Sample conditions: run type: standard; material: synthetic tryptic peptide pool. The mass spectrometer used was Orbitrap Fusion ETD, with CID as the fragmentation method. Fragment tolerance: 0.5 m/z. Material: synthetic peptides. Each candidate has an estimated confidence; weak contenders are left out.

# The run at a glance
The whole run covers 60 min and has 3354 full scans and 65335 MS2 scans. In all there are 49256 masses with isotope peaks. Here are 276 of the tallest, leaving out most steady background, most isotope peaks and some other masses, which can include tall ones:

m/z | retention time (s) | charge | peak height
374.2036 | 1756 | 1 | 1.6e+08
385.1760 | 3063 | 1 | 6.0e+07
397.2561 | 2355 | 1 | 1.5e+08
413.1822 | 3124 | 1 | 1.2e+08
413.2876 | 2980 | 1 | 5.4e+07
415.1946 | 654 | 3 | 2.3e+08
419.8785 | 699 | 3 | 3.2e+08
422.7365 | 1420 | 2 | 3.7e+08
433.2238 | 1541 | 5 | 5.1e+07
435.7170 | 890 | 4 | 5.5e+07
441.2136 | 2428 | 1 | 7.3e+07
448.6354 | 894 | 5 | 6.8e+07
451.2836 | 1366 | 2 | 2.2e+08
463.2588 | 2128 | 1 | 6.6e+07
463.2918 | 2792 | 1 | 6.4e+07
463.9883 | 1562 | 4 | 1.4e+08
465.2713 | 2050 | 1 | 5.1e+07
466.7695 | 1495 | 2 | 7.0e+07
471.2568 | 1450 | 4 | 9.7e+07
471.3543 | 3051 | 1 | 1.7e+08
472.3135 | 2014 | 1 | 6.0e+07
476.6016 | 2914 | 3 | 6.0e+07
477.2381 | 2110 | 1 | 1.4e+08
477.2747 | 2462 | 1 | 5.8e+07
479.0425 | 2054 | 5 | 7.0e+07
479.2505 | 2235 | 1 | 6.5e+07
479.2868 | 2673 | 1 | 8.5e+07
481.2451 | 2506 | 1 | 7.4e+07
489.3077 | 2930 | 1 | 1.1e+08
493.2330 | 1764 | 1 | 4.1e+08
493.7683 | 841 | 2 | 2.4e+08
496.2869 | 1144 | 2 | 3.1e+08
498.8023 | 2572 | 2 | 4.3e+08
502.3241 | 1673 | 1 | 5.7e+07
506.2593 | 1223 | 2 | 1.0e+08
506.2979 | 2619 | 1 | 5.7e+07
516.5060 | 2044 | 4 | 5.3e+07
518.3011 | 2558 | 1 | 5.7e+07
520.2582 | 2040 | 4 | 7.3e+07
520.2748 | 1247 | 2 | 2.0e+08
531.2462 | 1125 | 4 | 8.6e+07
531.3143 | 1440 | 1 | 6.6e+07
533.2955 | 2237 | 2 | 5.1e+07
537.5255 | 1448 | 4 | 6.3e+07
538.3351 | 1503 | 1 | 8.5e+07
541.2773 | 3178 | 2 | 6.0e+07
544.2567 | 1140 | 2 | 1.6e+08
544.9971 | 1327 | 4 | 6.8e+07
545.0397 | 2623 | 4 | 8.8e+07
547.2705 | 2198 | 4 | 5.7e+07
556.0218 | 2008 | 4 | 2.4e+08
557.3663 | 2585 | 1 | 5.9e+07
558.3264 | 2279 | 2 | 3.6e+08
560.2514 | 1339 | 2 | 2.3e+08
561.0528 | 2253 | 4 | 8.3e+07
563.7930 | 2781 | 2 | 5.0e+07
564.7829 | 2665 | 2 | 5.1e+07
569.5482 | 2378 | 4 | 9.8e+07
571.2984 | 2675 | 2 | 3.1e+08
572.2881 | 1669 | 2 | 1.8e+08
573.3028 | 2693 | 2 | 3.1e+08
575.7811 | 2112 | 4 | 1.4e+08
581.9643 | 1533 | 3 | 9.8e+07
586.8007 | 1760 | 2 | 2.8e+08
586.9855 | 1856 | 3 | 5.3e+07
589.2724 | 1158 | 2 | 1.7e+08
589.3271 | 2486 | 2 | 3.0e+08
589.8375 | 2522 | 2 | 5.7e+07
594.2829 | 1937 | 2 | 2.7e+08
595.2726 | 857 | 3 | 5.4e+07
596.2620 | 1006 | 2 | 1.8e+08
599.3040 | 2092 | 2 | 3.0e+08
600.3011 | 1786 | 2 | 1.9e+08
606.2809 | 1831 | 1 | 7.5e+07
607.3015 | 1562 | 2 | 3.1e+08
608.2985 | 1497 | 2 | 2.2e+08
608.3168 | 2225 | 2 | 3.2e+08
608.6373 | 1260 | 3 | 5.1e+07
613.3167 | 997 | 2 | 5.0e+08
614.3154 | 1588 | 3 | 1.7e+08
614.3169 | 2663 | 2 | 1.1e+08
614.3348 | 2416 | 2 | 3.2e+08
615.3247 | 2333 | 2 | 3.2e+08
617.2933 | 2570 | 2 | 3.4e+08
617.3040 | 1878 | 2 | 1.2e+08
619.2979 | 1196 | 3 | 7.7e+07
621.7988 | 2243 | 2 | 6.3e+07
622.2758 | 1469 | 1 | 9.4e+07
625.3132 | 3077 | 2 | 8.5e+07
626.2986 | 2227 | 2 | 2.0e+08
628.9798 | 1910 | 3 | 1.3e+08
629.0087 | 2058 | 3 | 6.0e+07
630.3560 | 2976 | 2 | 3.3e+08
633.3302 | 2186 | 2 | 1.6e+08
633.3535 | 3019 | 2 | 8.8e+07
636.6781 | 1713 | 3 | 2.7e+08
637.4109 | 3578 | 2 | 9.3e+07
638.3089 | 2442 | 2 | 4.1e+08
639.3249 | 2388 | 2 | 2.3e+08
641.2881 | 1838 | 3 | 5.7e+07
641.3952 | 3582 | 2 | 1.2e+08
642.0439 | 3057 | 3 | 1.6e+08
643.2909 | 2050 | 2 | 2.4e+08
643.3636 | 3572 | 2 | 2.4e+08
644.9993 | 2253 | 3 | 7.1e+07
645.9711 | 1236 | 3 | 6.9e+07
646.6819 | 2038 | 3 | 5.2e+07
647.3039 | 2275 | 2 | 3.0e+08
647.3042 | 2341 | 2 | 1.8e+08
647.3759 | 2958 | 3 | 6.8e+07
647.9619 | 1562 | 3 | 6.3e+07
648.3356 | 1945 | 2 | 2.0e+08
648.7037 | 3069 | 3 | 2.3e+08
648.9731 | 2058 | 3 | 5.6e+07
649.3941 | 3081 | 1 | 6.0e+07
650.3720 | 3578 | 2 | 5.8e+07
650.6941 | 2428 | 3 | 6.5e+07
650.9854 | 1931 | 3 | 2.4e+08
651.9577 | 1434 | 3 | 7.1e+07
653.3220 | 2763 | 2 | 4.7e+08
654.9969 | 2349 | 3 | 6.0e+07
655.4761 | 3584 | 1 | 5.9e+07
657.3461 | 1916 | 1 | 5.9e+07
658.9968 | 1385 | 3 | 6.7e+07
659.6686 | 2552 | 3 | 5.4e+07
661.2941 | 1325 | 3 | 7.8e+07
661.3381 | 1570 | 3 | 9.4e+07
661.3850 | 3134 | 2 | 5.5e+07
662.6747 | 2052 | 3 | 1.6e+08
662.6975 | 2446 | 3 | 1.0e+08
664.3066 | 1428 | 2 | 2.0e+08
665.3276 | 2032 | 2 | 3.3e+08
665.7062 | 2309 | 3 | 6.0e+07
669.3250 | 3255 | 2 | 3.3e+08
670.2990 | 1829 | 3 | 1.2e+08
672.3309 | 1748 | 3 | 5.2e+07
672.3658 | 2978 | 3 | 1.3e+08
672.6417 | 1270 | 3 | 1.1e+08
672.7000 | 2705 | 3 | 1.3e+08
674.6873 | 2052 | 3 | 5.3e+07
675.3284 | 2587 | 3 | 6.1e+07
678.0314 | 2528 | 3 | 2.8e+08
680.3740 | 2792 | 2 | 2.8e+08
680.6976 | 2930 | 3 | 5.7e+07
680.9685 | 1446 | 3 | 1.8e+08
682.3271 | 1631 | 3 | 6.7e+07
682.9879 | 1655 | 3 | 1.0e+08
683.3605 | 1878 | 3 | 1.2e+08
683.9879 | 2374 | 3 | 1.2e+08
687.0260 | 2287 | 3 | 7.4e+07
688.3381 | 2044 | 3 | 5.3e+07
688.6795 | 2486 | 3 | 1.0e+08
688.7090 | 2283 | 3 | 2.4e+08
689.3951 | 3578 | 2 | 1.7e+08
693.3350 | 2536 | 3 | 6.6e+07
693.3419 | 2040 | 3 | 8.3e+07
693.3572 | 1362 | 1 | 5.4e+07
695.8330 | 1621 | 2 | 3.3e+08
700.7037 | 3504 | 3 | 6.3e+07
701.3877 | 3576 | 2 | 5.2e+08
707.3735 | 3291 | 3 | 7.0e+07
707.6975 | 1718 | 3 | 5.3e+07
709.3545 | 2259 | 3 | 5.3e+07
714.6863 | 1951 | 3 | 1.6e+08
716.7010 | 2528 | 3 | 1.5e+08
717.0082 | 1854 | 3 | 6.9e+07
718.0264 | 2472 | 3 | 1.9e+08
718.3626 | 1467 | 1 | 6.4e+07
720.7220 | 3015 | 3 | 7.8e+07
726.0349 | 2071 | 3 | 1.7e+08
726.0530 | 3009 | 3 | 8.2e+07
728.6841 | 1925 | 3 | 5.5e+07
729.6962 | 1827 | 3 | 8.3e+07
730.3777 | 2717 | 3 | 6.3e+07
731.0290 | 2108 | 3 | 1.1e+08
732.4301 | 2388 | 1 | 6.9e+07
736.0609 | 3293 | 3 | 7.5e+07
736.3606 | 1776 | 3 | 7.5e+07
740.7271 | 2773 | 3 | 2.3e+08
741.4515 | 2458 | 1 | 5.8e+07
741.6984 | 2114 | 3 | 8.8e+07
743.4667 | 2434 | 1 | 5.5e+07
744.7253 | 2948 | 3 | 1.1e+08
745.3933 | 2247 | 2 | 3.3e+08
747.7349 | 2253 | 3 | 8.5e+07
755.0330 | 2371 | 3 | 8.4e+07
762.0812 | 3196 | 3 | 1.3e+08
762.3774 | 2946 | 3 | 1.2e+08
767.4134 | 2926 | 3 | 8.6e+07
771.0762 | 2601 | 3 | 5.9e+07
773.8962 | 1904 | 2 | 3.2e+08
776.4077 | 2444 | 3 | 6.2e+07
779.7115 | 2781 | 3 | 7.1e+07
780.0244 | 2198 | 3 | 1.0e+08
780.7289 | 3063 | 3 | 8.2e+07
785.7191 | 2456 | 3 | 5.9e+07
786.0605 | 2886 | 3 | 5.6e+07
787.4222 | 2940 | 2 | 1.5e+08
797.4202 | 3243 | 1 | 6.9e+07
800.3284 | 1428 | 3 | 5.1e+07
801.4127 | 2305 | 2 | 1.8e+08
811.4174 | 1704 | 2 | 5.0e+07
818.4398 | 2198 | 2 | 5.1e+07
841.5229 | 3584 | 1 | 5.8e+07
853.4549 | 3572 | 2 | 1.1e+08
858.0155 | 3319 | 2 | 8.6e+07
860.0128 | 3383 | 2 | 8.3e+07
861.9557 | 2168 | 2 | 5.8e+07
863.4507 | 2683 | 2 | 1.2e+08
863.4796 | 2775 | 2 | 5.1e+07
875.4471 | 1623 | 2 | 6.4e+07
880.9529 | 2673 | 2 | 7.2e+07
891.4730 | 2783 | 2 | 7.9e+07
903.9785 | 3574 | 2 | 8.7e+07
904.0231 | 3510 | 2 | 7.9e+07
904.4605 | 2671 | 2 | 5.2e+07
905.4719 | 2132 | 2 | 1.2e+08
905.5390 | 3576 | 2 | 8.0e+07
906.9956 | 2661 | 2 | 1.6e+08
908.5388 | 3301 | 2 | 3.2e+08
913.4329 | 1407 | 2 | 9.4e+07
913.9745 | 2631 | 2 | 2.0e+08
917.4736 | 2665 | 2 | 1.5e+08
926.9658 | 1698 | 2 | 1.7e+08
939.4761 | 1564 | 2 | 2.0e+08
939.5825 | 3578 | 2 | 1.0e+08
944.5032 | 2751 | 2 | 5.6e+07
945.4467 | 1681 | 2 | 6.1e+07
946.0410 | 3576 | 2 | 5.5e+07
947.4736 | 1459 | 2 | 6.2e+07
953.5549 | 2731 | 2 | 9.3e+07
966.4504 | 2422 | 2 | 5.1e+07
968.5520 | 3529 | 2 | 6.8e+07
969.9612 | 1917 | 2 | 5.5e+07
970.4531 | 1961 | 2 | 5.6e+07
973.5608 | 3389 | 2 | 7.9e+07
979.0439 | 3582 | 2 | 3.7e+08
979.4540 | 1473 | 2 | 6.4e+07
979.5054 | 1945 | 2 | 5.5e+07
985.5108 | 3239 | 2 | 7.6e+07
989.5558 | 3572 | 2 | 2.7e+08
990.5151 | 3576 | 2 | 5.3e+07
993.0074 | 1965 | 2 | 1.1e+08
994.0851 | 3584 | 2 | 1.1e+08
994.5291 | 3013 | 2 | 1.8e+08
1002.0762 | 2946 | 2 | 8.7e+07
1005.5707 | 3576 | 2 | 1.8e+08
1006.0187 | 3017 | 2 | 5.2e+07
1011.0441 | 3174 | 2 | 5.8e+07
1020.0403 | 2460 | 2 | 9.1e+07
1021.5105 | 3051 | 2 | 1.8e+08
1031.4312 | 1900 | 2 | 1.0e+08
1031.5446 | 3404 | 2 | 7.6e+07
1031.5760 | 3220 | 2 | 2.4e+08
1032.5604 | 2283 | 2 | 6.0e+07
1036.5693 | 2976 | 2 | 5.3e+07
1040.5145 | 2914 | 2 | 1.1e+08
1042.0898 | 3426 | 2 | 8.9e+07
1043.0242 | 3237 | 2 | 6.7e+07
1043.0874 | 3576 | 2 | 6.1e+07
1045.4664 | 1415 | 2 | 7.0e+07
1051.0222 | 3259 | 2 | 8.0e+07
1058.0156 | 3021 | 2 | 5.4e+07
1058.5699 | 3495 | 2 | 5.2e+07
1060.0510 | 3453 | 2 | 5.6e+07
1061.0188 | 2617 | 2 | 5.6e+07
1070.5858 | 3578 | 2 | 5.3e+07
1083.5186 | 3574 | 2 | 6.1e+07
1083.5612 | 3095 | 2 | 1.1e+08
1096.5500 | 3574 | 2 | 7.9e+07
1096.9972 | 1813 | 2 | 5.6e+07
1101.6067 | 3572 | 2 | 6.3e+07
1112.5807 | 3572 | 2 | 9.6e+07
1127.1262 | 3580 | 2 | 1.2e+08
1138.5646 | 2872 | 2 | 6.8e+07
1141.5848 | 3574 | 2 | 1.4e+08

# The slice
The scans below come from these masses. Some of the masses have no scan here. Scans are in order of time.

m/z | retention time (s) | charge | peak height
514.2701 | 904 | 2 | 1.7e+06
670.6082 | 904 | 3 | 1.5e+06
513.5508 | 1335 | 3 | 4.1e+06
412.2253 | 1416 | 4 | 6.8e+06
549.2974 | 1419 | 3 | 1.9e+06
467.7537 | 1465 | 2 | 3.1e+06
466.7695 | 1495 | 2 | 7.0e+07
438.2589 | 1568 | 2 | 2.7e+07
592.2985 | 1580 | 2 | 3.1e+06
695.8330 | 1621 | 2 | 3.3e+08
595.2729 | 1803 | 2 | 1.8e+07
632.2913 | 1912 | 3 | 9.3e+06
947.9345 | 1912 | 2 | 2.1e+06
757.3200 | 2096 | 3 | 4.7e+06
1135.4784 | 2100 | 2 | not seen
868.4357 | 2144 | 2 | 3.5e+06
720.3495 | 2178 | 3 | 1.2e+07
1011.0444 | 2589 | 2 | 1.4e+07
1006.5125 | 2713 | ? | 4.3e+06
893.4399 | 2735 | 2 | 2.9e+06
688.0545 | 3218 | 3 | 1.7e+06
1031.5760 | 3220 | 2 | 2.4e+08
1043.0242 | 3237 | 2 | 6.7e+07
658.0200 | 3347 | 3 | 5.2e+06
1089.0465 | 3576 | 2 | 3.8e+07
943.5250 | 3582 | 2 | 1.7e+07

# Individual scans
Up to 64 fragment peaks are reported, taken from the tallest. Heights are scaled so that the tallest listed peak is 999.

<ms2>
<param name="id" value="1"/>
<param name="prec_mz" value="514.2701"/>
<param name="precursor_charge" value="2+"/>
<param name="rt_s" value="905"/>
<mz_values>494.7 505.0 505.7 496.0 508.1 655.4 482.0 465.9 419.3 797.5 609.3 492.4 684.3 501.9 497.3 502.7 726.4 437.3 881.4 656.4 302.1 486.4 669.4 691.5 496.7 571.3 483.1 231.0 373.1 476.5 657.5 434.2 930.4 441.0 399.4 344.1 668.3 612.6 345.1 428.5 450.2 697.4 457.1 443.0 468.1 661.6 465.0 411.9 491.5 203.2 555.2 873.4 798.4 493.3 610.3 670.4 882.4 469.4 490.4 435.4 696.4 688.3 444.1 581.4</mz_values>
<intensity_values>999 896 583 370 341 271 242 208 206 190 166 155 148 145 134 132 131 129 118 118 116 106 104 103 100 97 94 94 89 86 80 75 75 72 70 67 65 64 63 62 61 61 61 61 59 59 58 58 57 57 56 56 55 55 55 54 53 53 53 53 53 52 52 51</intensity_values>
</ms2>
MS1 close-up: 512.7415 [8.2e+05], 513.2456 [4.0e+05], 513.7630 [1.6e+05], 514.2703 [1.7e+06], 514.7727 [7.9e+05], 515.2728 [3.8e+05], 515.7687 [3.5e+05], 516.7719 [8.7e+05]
Marked peaks:
419.3: y4
655.4: y6
726.4: y7
873.4: y8
437.3: y8^2+
930.4: y9
465.9: y9^2+
302.1: b3
373.1: b4
609.3: b6
696.4: b7
881.4: b9
668.3: a7
505.0: precursor-H2O^2+
610.3: b6 isotope
656.4: y6 isotope
882.4: b9 isotope
Possible identities: {"PGFAHVSGQK": "almost certain"}

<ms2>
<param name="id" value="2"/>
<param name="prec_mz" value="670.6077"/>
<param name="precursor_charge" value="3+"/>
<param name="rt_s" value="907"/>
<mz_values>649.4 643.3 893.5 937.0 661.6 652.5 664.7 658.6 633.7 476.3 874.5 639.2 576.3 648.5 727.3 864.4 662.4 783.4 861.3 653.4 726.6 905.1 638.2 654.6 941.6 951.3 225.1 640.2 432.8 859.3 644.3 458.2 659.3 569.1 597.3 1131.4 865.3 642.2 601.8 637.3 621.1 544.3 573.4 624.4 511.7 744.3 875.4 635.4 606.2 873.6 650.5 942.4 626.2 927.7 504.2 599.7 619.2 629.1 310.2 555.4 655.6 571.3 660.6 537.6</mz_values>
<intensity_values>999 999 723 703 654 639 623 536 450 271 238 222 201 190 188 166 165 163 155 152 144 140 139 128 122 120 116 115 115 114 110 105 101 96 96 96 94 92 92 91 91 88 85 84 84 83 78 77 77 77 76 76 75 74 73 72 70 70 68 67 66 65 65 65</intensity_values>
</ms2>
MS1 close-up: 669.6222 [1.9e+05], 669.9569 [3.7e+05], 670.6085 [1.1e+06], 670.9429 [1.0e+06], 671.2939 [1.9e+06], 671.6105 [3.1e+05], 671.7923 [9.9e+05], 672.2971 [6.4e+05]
Marked peaks:
727.3: y6
864.4: y7
432.8: y7^2+
951.3: y8
511.7: y9^2+
576.3: y10^2+
633.7: y11^2+
783.4: y14^2+
893.5: y16^2+
937.0: y17^2+
225.1: b2
744.3: b7
859.3: b8
642.2: b12^2+
476.3: y8^2+ or y4-NH3
664.7: precursor-H2O^3+
865.3: y7 isotope
Possible identities: {"HSGYLADDEASHSM[+15.9949]C[+57.0215]SAR": "almost certain"}

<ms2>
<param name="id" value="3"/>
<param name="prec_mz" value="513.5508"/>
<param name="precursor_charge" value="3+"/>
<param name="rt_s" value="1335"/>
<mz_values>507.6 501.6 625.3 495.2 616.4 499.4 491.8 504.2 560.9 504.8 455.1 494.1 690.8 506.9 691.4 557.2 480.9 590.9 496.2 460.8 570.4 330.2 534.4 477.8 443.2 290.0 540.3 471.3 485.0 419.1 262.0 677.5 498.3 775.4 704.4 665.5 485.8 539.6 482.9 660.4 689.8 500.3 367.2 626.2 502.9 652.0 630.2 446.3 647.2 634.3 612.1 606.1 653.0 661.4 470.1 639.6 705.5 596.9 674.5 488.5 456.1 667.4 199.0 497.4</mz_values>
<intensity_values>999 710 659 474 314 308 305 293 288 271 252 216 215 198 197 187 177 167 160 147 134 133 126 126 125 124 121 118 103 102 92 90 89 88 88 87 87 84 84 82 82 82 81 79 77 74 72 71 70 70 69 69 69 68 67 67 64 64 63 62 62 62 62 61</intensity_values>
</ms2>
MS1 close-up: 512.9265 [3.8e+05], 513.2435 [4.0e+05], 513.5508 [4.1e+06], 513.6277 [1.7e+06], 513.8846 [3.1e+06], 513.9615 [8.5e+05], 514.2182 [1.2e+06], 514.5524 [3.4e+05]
Marked peaks:
330.2: y3
443.2: y4
557.2: y5
704.4: y6
775.4: y7
480.9: y9^2+
560.9: y10^2+
625.3: y11^2+
689.8: y12^2+
290.0: b2
419.1: b3
491.8: b8^2+
616.4: y11-H2O^2+
262.0: a2
507.6: precursor-H2O^3+
Possible identities: {"C[+57.0215]EEC[+57.0215]GKAFNLSSH": "almost certain"}

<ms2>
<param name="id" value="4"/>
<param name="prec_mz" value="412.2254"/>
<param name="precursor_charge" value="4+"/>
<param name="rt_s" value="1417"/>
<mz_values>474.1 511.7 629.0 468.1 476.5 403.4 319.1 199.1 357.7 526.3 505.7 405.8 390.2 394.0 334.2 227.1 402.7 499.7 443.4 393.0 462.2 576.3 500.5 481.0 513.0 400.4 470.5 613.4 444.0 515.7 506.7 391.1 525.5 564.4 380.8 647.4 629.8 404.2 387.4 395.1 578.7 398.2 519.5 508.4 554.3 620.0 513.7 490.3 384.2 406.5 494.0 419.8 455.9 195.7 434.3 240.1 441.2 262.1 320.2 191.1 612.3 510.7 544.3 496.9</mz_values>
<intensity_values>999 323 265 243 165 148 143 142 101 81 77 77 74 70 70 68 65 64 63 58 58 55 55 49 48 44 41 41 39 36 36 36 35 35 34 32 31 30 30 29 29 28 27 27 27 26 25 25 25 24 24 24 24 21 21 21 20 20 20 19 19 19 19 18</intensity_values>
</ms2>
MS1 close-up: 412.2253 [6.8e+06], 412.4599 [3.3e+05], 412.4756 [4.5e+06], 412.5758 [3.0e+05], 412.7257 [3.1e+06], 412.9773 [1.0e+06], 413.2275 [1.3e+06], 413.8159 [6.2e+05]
Marked peaks:
262.1: y2
319.1: y3
390.2: y4
576.3: y6
647.4: y7
474.1: y15^3+
511.7: y16^3+
227.1: b2
508.4: b5
357.7: b11^3+
629.0: b13^2+
199.1: a2
403.4: y13-H2O^3+ or b4-H2O
Possible identities: {"LIGHSLGAHLAGEAGSR": "almost certain"}

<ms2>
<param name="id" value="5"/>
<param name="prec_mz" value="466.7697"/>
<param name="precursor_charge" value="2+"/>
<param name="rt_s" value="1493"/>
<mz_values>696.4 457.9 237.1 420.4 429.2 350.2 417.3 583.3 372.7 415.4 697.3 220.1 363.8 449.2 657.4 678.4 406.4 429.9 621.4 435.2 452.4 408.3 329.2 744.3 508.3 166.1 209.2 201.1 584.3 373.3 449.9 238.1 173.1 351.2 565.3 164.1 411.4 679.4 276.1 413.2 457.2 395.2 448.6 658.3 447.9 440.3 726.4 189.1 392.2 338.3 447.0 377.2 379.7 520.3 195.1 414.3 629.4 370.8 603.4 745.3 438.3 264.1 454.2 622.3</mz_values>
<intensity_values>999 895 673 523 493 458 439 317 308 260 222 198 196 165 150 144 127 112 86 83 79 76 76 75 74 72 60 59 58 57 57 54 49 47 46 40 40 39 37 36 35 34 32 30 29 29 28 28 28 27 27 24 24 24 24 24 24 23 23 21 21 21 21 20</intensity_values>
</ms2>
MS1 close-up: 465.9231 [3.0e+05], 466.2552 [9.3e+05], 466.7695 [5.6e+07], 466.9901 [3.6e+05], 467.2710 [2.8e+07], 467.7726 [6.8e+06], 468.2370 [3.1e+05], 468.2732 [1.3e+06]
Marked peaks:
189.1: y2
276.1: y3
413.2: y4
583.3: y6
696.4: y7
417.3: y8^2+
237.1: b2
350.2: b3
520.3: b5
657.4: b6
744.3: b7
372.7: b7^2+
429.2: b8^2+
395.2: y4-H2O
565.3: y6-H2O
678.4: y7-H2O
220.1: b2-NH3
726.4: b7-H2O
363.8: b7-H2O^2+
209.2: a2
435.2: a4
629.4: a6
457.9: precursor-H2O^2+
351.2: b3 isotope
584.3: y6 isotope
658.3: b6 isotope
679.4: y7-H2O isotope
697.3: y7 isotope
745.3: b7 isotope
Possible identities: {"VHLIGHSLG": "almost certain"}

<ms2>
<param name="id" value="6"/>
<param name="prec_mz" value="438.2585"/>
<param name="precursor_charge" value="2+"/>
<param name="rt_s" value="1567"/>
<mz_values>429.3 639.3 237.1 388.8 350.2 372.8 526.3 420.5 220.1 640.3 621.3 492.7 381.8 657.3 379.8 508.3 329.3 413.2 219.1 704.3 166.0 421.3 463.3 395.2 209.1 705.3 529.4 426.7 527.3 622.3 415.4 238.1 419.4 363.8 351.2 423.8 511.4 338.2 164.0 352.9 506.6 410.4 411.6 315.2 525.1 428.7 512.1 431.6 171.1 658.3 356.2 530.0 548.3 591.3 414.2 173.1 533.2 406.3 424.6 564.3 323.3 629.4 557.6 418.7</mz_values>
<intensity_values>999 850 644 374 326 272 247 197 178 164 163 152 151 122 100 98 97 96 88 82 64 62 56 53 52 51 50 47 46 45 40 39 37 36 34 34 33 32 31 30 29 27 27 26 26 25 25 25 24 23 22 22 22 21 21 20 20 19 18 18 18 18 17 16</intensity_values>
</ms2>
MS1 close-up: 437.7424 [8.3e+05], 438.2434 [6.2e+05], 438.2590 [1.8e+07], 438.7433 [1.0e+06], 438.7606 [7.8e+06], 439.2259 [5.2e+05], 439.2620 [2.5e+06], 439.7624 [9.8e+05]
Relative to scan 5, the neutral mass is about 57.02 Da lighter. Recurring here: that scan's b2, b3, b6 and b7^2+. Shifted by that mass, divided by the ion's charge: that scan's b5 to 463.3 (b4 here), y4 to 356.2 (y3 here), y6 to 526.3 (y5 here), y7 to 639.3 (y6 here), y8^2+ to 388.8 (y7^2+ here).
Marked peaks:
356.2: y3
413.2: y4
526.3: y5
639.3: y6
388.8: y7^2+
237.1: b2
350.2: b3
463.3: b4
657.3: b6
329.3: b6^2+
372.8: b7^2+
338.2: y3-H2O
395.2: y4-H2O
508.3: y5-H2O
621.3: y6-H2O
379.8: y7-H2O^2+
220.1: b2-NH3
209.1: a2
219.1: y2 or b2-H2O
429.3: precursor-H2O^2+
351.2: b3 isotope
414.2: y4 isotope
527.3: y5 isotope
622.3: y6-H2O isotope
640.3: y6 isotope
658.3: b6 isotope
Possible identities: {"VHLIGHSL": "almost certain"}

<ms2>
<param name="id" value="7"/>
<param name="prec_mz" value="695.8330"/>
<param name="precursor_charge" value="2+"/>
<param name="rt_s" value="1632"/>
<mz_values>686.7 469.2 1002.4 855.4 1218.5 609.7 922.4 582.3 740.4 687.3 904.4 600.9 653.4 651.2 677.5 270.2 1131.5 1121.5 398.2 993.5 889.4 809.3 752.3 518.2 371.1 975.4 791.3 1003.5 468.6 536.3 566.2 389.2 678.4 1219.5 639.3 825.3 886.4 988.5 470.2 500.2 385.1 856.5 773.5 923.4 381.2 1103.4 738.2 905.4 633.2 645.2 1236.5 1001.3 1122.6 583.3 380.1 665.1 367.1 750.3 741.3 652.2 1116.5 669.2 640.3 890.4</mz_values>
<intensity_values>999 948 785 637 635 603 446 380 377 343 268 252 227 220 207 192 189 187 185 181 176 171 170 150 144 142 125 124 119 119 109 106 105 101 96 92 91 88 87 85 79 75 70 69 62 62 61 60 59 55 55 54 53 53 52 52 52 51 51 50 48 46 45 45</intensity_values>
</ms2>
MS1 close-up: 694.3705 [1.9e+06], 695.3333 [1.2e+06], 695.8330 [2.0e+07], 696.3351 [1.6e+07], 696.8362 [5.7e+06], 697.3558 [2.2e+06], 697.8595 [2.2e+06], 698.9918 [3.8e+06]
Marked peaks: none made
Possible identities: not identified

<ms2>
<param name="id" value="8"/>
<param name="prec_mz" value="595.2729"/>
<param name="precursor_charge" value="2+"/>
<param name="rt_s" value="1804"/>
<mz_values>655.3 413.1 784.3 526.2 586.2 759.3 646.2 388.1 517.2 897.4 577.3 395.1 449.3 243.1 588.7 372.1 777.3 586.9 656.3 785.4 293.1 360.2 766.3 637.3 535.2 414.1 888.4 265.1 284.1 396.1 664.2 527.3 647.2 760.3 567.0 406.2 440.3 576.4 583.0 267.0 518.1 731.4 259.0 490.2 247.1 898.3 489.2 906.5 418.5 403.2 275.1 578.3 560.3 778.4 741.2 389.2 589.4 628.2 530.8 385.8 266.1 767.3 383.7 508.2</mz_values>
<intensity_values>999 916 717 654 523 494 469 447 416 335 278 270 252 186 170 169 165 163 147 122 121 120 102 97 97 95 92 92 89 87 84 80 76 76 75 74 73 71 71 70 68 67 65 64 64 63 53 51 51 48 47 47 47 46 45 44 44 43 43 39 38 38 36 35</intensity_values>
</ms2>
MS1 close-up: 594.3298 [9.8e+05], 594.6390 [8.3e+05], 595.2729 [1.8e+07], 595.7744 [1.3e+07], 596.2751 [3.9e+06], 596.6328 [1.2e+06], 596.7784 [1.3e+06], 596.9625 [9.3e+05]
Marked peaks:
284.1: y2
413.1: y3
526.2: y4
655.3: y5
784.3: y6
897.4: y7
449.3: y7^2+
530.8: y8^2+
293.1: b2
406.2: b3
535.2: b4
664.2: b5
777.3: b6
906.5: b7
267.0: y2-NH3
395.1: y3-H2O
508.2: y4-H2O
637.3: y5-H2O
766.3: y6-H2O
275.1: b2-H2O
388.1: b3-H2O
517.2: b4-H2O
646.2: b5-H2O
759.3: b6-H2O
888.4: b7-H2O
265.1: a2
586.2: precursor-H2O^2+
389.2: b3-H2O isotope
414.1: y3 isotope
518.1: b4-H2O isotope
527.3: y4 isotope
647.2: b5-H2O isotope
656.3: y5 isotope
760.3: b6-H2O isotope
778.4: b6 isotope
785.4: y6 isotope
898.3: y7 isotope
Possible identities: {"EYLEEIEQH": "almost certain"}

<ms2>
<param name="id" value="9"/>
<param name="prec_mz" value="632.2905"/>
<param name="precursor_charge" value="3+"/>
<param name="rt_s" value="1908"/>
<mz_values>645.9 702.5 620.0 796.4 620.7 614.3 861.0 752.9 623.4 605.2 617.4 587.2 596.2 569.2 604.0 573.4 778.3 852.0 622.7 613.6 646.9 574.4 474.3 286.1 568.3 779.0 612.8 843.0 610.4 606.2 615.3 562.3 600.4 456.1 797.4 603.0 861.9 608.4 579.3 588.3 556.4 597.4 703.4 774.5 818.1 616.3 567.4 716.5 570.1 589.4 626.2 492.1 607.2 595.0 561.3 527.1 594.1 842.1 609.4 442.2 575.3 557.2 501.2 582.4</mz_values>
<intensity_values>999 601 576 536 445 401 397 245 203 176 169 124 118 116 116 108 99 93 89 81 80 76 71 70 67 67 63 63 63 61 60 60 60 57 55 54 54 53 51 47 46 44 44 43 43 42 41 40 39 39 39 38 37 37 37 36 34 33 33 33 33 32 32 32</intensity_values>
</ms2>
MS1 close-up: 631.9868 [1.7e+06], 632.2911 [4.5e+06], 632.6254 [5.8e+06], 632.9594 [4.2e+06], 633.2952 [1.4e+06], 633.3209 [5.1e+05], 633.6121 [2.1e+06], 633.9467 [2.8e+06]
Marked peaks:
569.2: y9^2+
617.4: y10^2+
645.9: y11^2+
702.5: y12^2+
752.9: y13^2+
796.4: y14^2+
861.0: y15^2+
492.1: b5
605.2: b6
852.0: y15-H2O^2+
587.2: b6-H2O
588.3: b6-H2O isotope
606.2: b6 isotope
Possible identities: {"SSESTLGPQALELEHC[+57.0215]H": "almost certain"}

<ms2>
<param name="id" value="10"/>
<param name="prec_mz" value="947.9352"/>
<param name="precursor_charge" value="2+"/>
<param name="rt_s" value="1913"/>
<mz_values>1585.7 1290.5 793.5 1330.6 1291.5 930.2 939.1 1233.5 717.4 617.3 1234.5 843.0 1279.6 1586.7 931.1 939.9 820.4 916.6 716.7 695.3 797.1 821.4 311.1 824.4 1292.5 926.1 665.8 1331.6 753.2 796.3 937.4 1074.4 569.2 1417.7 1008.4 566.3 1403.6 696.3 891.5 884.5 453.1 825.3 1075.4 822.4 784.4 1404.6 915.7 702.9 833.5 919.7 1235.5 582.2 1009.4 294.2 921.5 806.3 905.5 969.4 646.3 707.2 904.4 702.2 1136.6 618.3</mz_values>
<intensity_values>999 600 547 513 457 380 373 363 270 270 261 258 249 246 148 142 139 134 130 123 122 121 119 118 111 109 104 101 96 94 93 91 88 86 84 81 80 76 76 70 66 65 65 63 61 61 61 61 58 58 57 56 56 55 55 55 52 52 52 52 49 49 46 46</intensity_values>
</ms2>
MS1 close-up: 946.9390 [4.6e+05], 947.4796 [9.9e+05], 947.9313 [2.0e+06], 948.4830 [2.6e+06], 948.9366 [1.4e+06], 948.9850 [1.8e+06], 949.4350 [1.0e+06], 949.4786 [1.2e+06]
The same neutral mass as scan 9, at another charge and at about the same time. Recurring here: scan 9's y9^2+, y10^2+, y12^2+, y13^2+ and y14^2+.
Marked peaks:
453.1: y3
582.2: y4
695.3: y5
824.4: y6
937.4: y7
1008.4: y8
1136.6: y9
569.2: y9^2+
1233.5: y10
617.3: y10^2+
1290.5: y11
1403.6: y12
702.2: y12^2+
753.2: y13^2+
796.3: y14^2+
904.4: y16^2+
806.3: y6-H2O
939.1: precursor-H2O^2+
825.3: y6 isotope
1009.4: y8 isotope
1234.5: y10 isotope
1291.5: y11 isotope
1404.6: y12 isotope
Possible identities: {"SSESTLGPQALELEHC[+57.0215]H": "almost certain"}

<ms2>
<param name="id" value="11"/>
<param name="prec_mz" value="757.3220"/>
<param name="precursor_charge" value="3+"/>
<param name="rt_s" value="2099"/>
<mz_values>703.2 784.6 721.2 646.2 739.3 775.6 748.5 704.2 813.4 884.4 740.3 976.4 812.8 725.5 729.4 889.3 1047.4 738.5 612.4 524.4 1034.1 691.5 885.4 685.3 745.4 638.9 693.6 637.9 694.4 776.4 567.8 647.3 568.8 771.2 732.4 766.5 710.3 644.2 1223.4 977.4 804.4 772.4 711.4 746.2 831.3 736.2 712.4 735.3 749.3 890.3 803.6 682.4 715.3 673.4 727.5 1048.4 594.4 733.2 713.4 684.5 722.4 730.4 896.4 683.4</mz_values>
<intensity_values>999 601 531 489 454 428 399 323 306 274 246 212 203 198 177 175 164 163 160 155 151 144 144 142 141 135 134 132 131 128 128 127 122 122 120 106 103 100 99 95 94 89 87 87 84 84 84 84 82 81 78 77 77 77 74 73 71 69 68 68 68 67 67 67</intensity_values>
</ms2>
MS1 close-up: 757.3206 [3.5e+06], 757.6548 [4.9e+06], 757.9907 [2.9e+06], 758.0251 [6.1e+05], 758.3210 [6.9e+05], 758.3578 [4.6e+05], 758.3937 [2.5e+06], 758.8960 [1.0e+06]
Marked peaks:
646.2: y6
703.2: y7
889.3: y8
1223.4: y11
612.4: y11^2+
771.2: b6
884.4: b7
1047.4: b8
524.4: b8^2+
567.8: b9^2+
691.5: b11^2+
784.6: b12^2+
812.8: b13^2+
1034.1: b17^2+
638.9: b10-H2O^2+
682.4: b11-H2O^2+
976.4: y9 or b16^2+
647.3: y6 isotope
704.2: y7 isotope
885.4: b7 isotope
890.3: y8 isotope
1048.4: b8 isotope
Possible identities: {"HYQINDIYSC[+57.0215]SWGPDDDGK": "almost certain"}

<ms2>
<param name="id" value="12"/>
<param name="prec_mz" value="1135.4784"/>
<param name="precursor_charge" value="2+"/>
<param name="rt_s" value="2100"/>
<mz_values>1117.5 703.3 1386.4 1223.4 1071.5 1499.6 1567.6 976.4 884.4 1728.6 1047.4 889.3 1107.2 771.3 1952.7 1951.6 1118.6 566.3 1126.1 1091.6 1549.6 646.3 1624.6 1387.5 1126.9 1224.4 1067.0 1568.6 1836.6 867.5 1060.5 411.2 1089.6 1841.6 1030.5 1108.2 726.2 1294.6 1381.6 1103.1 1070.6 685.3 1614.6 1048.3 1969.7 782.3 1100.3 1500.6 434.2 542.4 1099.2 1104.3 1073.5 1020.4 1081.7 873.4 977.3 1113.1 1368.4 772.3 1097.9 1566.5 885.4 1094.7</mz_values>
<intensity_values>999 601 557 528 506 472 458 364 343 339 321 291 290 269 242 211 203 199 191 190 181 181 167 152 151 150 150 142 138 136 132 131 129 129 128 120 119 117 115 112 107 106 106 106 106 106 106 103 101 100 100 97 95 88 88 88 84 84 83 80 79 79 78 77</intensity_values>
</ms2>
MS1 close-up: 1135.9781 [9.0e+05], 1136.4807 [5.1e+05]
The same neutral mass as scan 11, at another charge and at about the same time. Shared peaks include scan 11's b6, b7, b8, y6, y7, y8 and y11.
Marked peaks:
434.2: y4
646.3: y6
703.3: y7
889.3: y8
976.4: y9
1223.4: y11
1386.4: y12
1499.6: y13
1614.6: y14
1728.6: y15
1841.6: y16
1969.7: y17
1067.0: y18^2+
771.3: b6
884.4: b7
1047.4: b8
1294.6: b10
1381.6: b11
1567.6: b12
1624.6: b13
1836.6: b15
685.3: y7-H2O
1368.4: y12-H2O
411.2: b3-H2O
867.5: b7-NH3
1030.5: b8-NH3
1117.5: b9-NH3
1549.6: b12-H2O
772.3: b6 isotope
885.4: b7 isotope
977.3: y9 isotope
1048.3: b8 isotope
1118.6: b9-NH3 isotope
1224.4: y11 isotope
1387.5: y12 isotope
1500.6: y13 isotope
1568.6: b12 isotope
Possible identities: {"HYQINDIYSC[+57.0215]SWGPDDDGK": "almost certain"}

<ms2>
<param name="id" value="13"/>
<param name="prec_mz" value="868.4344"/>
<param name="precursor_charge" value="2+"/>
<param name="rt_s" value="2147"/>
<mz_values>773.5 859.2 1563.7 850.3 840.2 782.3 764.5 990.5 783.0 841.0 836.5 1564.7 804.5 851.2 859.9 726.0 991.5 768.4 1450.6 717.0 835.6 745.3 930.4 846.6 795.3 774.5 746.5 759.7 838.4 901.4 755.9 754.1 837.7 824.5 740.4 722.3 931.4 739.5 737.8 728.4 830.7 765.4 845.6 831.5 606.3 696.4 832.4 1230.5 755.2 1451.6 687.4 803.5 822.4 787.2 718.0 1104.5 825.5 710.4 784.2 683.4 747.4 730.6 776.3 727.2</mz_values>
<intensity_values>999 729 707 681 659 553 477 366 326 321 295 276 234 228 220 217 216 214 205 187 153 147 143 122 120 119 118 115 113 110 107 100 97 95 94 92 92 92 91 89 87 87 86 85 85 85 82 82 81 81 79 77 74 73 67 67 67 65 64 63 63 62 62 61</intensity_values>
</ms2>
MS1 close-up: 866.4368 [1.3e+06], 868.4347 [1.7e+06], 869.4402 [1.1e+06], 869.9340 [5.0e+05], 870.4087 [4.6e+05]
Marked peaks:
991.5: y10
1104.5: y11
745.3: b8
901.4: b9
1230.5: b13
1450.6: b15
726.0: b15^2+
1563.7: b16
782.3: b16^2+
859.2: precursor-H2O^2+
1451.6: b15 isotope
1564.7: b16 isotope
Possible identities: {"ASTSDGILRGNGTGYLPG": "highly likely"}

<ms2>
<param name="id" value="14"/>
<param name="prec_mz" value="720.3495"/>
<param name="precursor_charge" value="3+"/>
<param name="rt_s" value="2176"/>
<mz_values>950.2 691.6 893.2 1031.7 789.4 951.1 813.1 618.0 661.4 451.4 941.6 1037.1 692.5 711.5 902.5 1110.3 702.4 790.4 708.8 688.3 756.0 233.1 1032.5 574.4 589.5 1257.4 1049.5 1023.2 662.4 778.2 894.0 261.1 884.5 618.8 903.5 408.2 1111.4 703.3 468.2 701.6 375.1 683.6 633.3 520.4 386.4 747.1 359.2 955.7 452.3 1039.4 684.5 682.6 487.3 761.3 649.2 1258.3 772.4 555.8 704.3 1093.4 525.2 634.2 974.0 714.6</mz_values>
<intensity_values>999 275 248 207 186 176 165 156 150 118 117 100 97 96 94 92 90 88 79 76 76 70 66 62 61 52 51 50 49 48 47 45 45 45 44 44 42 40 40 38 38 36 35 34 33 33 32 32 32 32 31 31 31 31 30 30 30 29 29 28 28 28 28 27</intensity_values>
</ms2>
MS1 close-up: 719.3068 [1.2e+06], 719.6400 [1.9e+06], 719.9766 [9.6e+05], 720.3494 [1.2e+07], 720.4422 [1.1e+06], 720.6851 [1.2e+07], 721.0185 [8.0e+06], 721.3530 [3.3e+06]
Marked peaks:
359.2: y3
487.3: y4
574.4: y5
661.4: y6
789.4: y7
902.5: y8
1049.5: y9
525.2: y9^2+
589.5: y11^2+
618.0: y12^2+
691.6: y13^2+
756.0: y14^2+
813.1: y15^2+
893.2: y16^2+
950.2: y17^2+
1031.7: y18^2+
261.1: b2
375.1: b3
649.2: b5
778.2: b6
1039.4: b9
1110.3: b10
555.8: b10^2+
772.4: y7-NH3
761.3: b6-NH3
1093.4: b10-NH3
233.1: a2
662.4: y6 isotope
790.4: y7 isotope
903.5: y8 isotope
1111.4: b10 isotope
Possible identities: {"PYNC[+57.0215]NEFGGAFIQSSKLAR": "almost certain"}

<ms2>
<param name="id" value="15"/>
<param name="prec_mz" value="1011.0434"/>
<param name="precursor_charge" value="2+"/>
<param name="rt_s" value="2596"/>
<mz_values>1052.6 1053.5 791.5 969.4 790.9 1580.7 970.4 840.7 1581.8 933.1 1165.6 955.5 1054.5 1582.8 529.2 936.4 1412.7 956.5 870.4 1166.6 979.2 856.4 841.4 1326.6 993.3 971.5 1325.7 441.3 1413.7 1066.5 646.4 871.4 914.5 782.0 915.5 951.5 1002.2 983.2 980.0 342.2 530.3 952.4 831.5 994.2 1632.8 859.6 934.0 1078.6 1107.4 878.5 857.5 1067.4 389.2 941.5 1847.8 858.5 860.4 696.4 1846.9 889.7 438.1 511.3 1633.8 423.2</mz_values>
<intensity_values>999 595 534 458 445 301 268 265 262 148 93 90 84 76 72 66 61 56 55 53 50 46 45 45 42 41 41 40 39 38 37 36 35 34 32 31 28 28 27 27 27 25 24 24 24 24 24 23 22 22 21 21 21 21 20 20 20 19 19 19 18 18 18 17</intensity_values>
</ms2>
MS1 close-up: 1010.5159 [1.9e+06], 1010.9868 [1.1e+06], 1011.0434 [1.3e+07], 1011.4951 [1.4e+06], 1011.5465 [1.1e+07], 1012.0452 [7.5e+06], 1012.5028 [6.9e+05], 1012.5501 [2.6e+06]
Marked peaks:
389.2: y3
646.4: y6
955.5: y9
1052.6: y10
1165.6: y11
1325.7: y12
1412.7: y13
1580.7: y15
790.9: y15^2+
840.7: y16^2+
342.2: b3
441.3: b4
696.4: b7
856.4: b8
969.4: b9
1066.5: b10
1632.8: b16
1846.9: b18
423.2: b4-H2O
951.5: b9-H2O
941.5: a9
857.5: b8 isotope
956.5: y9 isotope
970.4: b9 isotope
1053.5: y10 isotope
1067.4: b10 isotope
1166.6: y11 isotope
1413.7: y13 isotope
1581.8: y15 isotope
1633.8: b16 isotope
1847.8: b18 isotope
Possible identities: {"ELVVPASC[+57.0215]LPPPDSAVTLR": "almost certain"}

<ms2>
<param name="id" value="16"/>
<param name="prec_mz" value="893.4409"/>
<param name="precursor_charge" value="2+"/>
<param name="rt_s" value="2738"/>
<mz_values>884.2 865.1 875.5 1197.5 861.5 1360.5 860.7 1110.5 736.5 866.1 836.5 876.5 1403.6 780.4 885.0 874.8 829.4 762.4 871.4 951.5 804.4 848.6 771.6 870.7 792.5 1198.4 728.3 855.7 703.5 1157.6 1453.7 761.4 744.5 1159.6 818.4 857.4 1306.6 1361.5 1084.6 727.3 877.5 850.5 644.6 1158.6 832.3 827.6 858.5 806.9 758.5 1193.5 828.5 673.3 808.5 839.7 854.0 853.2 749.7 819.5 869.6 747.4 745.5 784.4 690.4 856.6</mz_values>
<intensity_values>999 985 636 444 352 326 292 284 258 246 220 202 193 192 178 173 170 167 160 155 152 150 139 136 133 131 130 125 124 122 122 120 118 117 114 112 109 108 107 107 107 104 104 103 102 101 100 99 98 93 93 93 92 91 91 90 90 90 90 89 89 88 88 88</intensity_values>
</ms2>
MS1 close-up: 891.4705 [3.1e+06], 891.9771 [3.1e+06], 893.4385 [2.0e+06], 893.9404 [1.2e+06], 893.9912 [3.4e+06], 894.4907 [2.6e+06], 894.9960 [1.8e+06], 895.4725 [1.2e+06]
Marked peaks:
1110.5: y9
1197.5: y10
1360.5: y11
848.6: b8
1193.5: b11
1306.6: b12
1453.7: b13
884.2: precursor-H2O^2+
1198.4: y10 isotope
1361.5: y11 isotope
Possible identities: {"LAQLYSGDETDLFWK": "almost certain"}

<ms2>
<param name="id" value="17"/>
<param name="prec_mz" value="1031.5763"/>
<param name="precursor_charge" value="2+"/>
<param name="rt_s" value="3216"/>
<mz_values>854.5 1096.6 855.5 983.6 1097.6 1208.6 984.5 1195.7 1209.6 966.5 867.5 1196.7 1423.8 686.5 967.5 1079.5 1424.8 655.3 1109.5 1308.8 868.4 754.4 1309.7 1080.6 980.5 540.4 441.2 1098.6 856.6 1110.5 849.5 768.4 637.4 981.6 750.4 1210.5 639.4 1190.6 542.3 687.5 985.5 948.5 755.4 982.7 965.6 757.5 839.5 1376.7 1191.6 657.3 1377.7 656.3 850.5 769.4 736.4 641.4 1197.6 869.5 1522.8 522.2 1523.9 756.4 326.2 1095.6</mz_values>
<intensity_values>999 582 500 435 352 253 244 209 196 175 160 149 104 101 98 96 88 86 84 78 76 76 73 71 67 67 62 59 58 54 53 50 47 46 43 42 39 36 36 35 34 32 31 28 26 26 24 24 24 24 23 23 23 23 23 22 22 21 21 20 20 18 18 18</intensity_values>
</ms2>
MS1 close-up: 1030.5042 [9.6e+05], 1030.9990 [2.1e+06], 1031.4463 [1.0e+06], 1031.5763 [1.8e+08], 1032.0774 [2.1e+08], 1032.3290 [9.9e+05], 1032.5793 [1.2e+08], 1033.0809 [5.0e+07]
Marked peaks:
686.5: y6
757.5: y7
854.5: y8
983.6: y9
1096.6: y10
1195.7: y11
1308.8: y12
655.3: y12^2+
1423.8: y13
1522.8: y14
540.4: b5
639.4: b6
754.4: b7
867.5: b8
966.5: b9
1079.5: b10
1208.6: b11
1376.7: b13
965.6: y9-H2O
522.2: b5-H2O
736.4: b7-H2O
849.5: b8-H2O
948.5: b9-H2O
1190.6: b11-H2O
839.5: a8
687.5: y6 isotope
755.4: b7 isotope
850.5: b8-H2O isotope
855.5: y8 isotope
868.4: b8 isotope
967.5: b9 isotope
984.5: y9 isotope
1080.6: b10 isotope
1097.6: y10 isotope
1191.6: b11-H2O isotope
1196.7: y11 isotope
1209.6: b11 isotope
1309.7: y12 isotope
1377.7: b13 isotope
1424.8: y13 isotope
1523.9: y14 isotope
Possible identities: {"VPLDDVDLVLEPAPTSILR": "almost certain"}

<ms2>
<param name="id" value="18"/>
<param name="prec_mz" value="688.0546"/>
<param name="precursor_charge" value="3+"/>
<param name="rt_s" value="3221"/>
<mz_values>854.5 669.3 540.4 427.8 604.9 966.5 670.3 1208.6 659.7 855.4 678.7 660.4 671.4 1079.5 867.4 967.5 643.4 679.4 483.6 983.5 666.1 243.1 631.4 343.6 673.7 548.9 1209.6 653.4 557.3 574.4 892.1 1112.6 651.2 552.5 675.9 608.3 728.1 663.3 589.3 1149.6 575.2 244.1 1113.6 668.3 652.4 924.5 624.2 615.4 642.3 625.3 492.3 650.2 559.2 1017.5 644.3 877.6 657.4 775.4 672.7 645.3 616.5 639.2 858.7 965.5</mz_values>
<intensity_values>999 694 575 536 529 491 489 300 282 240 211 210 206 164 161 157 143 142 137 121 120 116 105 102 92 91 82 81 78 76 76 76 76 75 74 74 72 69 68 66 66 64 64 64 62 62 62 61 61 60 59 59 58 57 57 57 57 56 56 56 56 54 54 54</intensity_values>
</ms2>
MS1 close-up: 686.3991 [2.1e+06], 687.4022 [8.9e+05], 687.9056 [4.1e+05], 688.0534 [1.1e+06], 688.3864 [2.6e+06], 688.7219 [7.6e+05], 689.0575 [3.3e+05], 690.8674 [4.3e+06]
The same neutral mass as scan 17, at another charge and at about the same time. The peaks in common include that scan's b6, b8, b9, b10, b11, y8 and y9.
Marked peaks:
343.6: y6^2+
854.5: y8
427.8: y8^2+
983.5: y9
492.3: y9^2+
548.9: y10^2+
639.2: b6
867.4: b8
966.5: b9
1079.5: b10
540.4: b10^2+
1208.6: b11
604.9: b11^2+
653.4: b12^2+
668.3: y6-H2O
669.3: y6-NH3
965.5: y9-H2O
924.5: y17-H2O^2+
855.4: y8 isotope
967.5: b9 isotope
1209.6: b11 isotope
Possible identities: {"VPLDDVDLVLEPAPTSILR": "highly likely"}

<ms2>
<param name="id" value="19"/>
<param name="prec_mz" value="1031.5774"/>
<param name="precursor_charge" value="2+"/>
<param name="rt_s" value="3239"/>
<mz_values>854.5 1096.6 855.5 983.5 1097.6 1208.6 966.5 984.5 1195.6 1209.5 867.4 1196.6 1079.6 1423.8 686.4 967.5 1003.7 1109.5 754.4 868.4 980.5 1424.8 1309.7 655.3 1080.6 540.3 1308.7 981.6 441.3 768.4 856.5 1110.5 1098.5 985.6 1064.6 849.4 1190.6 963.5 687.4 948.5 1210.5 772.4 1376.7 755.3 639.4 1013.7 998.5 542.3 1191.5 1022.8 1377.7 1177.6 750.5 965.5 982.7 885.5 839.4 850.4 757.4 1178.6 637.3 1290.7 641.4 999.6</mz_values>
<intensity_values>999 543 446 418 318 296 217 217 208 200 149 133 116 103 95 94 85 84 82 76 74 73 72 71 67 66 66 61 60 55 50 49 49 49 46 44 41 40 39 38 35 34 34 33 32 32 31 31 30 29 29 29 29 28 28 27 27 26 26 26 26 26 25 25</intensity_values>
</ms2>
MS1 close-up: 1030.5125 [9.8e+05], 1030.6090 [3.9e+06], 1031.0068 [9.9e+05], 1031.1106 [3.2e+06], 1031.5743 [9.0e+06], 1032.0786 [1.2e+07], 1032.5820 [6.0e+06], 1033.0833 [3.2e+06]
The same neutral mass as scan 18, at another charge and at about the same time. Recurring here: scan 18's b6, b8, b9, b10, b11, y8 and y9.
Marked peaks:
686.4: y6
757.4: y7
854.5: y8
983.5: y9
1096.6: y10
1195.6: y11
1308.7: y12
1423.8: y13
540.3: b5
639.4: b6
754.4: b7
867.4: b8
966.5: b9
1079.6: b10
1208.6: b11
1376.7: b13
965.5: y9-H2O
1177.6: y11-H2O
1290.7: y12-H2O
849.4: b8-H2O
948.5: b9-H2O
1190.6: b11-H2O
839.4: a8
687.4: y6 isotope
755.3: b7 isotope
855.5: y8 isotope
868.4: b8 isotope
967.5: b9 isotope
984.5: y9 isotope
1080.6: b10 isotope
1097.6: y10 isotope
1191.5: b11-H2O isotope
1196.6: y11 isotope
1209.5: b11 isotope
1377.7: b13 isotope
1424.8: y13 isotope
Possible identities: {"VPLDDVDLVLEPAPTSILR": "almost certain"}

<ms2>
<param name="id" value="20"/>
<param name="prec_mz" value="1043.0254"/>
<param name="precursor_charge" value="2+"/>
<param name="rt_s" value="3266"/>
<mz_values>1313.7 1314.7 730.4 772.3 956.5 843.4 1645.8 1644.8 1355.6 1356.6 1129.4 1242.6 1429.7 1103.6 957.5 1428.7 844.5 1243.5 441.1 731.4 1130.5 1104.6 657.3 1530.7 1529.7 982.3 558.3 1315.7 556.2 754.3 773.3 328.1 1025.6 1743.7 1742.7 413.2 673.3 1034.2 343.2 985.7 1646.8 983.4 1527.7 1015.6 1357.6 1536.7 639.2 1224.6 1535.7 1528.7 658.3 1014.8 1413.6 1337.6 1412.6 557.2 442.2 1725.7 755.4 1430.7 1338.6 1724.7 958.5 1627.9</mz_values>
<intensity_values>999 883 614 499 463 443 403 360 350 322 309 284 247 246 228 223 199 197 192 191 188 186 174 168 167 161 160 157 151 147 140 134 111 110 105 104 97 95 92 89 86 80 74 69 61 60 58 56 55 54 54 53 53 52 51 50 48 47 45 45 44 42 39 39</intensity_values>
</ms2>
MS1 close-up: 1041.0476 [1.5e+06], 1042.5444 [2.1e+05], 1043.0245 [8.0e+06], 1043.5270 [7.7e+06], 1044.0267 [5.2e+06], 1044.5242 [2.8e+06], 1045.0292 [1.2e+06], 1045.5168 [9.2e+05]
Marked peaks:
343.2: y3
558.3: y5
673.3: y6
730.4: y7
843.4: y8
956.5: y9
1103.6: y10
1313.7: y12
1428.7: y13
1529.7: y14
1644.8: y15
985.7: y18^2+
328.1: b3
441.1: b4
556.2: b5
772.3: b7
982.3: b9
1129.4: b10
1242.6: b11
1355.6: b12
1412.6: b13
1527.7: b14
1742.7: b16
1627.9: y15-NH3
639.2: b6-H2O
754.3: b7-H2O
1224.6: b11-H2O
1337.6: b12-H2O
1724.7: b16-H2O
413.2: a4
657.3: b6 or y12^2+
1034.2: precursor-H2O^2+
442.2: b4 isotope
557.2: b5 isotope
731.4: y7 isotope
755.4: b7-H2O isotope
773.3: b7 isotope
844.5: y8 isotope
957.5: y9 isotope
983.4: b9 isotope
1104.6: y10 isotope
1130.5: b10 isotope
1243.5: b11 isotope
1314.7: y12 isotope
1338.6: b12-H2O isotope
1356.6: b12 isotope
1413.6: b13 isotope
1429.7: y13 isotope
1528.7: b14 isotope
1530.7: y14 isotope
1645.8: y15 isotope
1743.7: b16 isotope
Possible identities: {"DPDIDTDPLFLLGDSQPVK": "almost certain"}

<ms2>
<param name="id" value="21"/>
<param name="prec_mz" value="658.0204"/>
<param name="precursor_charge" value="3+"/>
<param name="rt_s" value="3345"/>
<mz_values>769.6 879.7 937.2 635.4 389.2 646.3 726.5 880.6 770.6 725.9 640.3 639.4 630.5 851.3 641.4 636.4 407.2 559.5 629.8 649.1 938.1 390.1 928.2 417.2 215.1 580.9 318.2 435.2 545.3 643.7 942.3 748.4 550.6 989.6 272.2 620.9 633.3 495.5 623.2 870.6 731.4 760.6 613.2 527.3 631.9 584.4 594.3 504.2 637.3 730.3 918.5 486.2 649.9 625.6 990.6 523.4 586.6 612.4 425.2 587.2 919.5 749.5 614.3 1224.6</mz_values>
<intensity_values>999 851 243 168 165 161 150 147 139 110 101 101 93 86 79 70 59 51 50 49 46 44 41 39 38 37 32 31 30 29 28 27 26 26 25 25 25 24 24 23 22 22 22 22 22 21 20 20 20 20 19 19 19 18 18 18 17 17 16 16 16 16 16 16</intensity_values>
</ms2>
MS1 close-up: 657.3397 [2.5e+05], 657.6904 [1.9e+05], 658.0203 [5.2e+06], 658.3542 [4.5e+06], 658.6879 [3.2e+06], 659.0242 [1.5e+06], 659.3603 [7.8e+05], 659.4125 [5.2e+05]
Marked peaks: none made
Possible identities: none found

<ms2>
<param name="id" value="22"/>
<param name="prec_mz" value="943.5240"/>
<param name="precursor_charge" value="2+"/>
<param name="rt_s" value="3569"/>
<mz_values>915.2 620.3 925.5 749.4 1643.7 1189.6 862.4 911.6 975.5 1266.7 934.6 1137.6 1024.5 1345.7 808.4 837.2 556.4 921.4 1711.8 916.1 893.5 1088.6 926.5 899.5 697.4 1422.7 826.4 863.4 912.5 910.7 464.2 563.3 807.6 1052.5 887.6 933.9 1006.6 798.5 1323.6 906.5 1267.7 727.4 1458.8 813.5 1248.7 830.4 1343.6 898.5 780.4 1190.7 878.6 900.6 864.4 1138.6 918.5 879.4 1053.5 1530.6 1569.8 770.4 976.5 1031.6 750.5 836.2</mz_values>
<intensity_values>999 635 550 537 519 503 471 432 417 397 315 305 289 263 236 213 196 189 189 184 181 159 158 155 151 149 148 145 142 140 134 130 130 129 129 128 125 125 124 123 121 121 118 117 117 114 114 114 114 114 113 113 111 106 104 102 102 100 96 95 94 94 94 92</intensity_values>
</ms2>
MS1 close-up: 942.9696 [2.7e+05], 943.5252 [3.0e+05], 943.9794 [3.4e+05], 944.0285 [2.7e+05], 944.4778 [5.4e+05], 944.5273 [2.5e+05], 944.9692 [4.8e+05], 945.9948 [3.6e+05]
Marked peaks:
464.2: y4
563.3: y5
620.3: y6
749.4: y7
862.4: y8
975.5: y9
1088.6: y10
1189.6: y11
697.4: b7
798.5: b8
911.6: b9
1024.5: b10
1137.6: b11
1266.7: b12
1323.6: b13
1422.7: b14
1569.8: b15
1711.8: b17
780.4: b8-H2O
893.5: b9-H2O
1006.6: b10-H2O
1248.7: b12-H2O
770.4: a8
934.6: precursor-H2O^2+
750.5: y7 isotope
863.4: y8 isotope
912.5: b9 isotope
976.5: y9 isotope
1138.6: b11 isotope
1190.7: y11 isotope
1267.7: b12 isotope
Possible identities: {"QDILGAVTLLLEGVM[+15.9949]AAR": "almost certain"}

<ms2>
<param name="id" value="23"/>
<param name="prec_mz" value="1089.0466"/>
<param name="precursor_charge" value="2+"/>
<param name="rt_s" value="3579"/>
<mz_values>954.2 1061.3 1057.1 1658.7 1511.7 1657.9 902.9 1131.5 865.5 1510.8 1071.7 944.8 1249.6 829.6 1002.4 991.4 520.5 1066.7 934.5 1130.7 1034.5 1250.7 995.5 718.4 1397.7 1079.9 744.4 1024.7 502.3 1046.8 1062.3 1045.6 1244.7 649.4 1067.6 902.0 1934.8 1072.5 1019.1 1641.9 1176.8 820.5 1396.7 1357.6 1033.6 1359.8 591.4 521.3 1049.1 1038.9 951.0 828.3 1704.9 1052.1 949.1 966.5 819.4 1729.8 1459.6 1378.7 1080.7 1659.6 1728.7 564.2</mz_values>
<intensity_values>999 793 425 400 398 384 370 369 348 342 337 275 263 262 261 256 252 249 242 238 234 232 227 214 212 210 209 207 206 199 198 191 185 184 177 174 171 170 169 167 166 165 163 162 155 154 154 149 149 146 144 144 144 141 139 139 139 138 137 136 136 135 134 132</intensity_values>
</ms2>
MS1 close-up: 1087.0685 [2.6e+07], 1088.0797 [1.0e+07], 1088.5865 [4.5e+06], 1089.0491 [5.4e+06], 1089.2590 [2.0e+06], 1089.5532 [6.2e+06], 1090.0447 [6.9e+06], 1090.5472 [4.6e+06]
Marked peaks:
591.4: y5
819.4: y7
934.5: y8
1033.6: y9
1249.6: y11
1396.7: y12
1510.8: y13
1657.9: y14
829.6: y14^2+
1728.7: y15
1378.7: y12-H2O
649.4: b6-H2O
502.3: b5-H2O or y4-H2O
520.5: y4 or b5
1250.7: y11 isotope
1511.7: y13 isotope
1658.7: y14 isotope
1729.8: y15 isotope
Possible identities: {"TSFLAFNM[+15.9949]DTVDDLAFLLK": "almost certain"}

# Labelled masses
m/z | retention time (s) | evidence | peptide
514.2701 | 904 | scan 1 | PGFAHVSGQK
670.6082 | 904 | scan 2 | HSGYLADDEASHSM[+15.9949]C[+57.0215]SAR
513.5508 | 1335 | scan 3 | C[+57.0215]EEC[+57.0215]GKAFNLSSH
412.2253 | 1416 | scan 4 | LIGHSLGAHLAGEAGSR
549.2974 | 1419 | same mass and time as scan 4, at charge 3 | LIGHSLGAHLAGEAGSR
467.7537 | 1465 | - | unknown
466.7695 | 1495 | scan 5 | VHLIGHSLG
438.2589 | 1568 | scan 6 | VHLIGHSL
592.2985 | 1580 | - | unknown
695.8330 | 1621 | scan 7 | unknown
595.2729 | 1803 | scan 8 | EYLEEIEQH
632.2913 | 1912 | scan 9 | SSESTLGPQALELEHC[+57.0215]H
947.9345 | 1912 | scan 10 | SSESTLGPQALELEHC[+57.0215]H
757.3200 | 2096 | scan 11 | HYQINDIYSC[+57.0215]SWGPDDDGK
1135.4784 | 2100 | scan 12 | HYQINDIYSC[+57.0215]SWGPDDDGK
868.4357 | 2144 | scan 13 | ASTSDGILRGNGTGYLPG
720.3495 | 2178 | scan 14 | PYNC[+57.0215]NEFGGAFIQSSKLAR
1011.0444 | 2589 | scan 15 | ELVVPASC[+57.0215]LPPPDSAVTLR
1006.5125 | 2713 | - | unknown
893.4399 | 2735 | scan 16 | LAQLYSGDETDLFWK
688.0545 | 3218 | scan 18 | VPLDDVDLVLEPAPTSILR
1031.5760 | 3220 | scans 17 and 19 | VPLDDVDLVLEPAPTSILR
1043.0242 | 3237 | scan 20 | DPDIDTDPLFLLGDSQPVK
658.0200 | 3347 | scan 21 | unknown
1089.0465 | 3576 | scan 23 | TSFLAFNM[+15.9949]DTVDDLAFLLK
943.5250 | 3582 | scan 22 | QDILGAVTLLLEGVM[+15.9949]AAR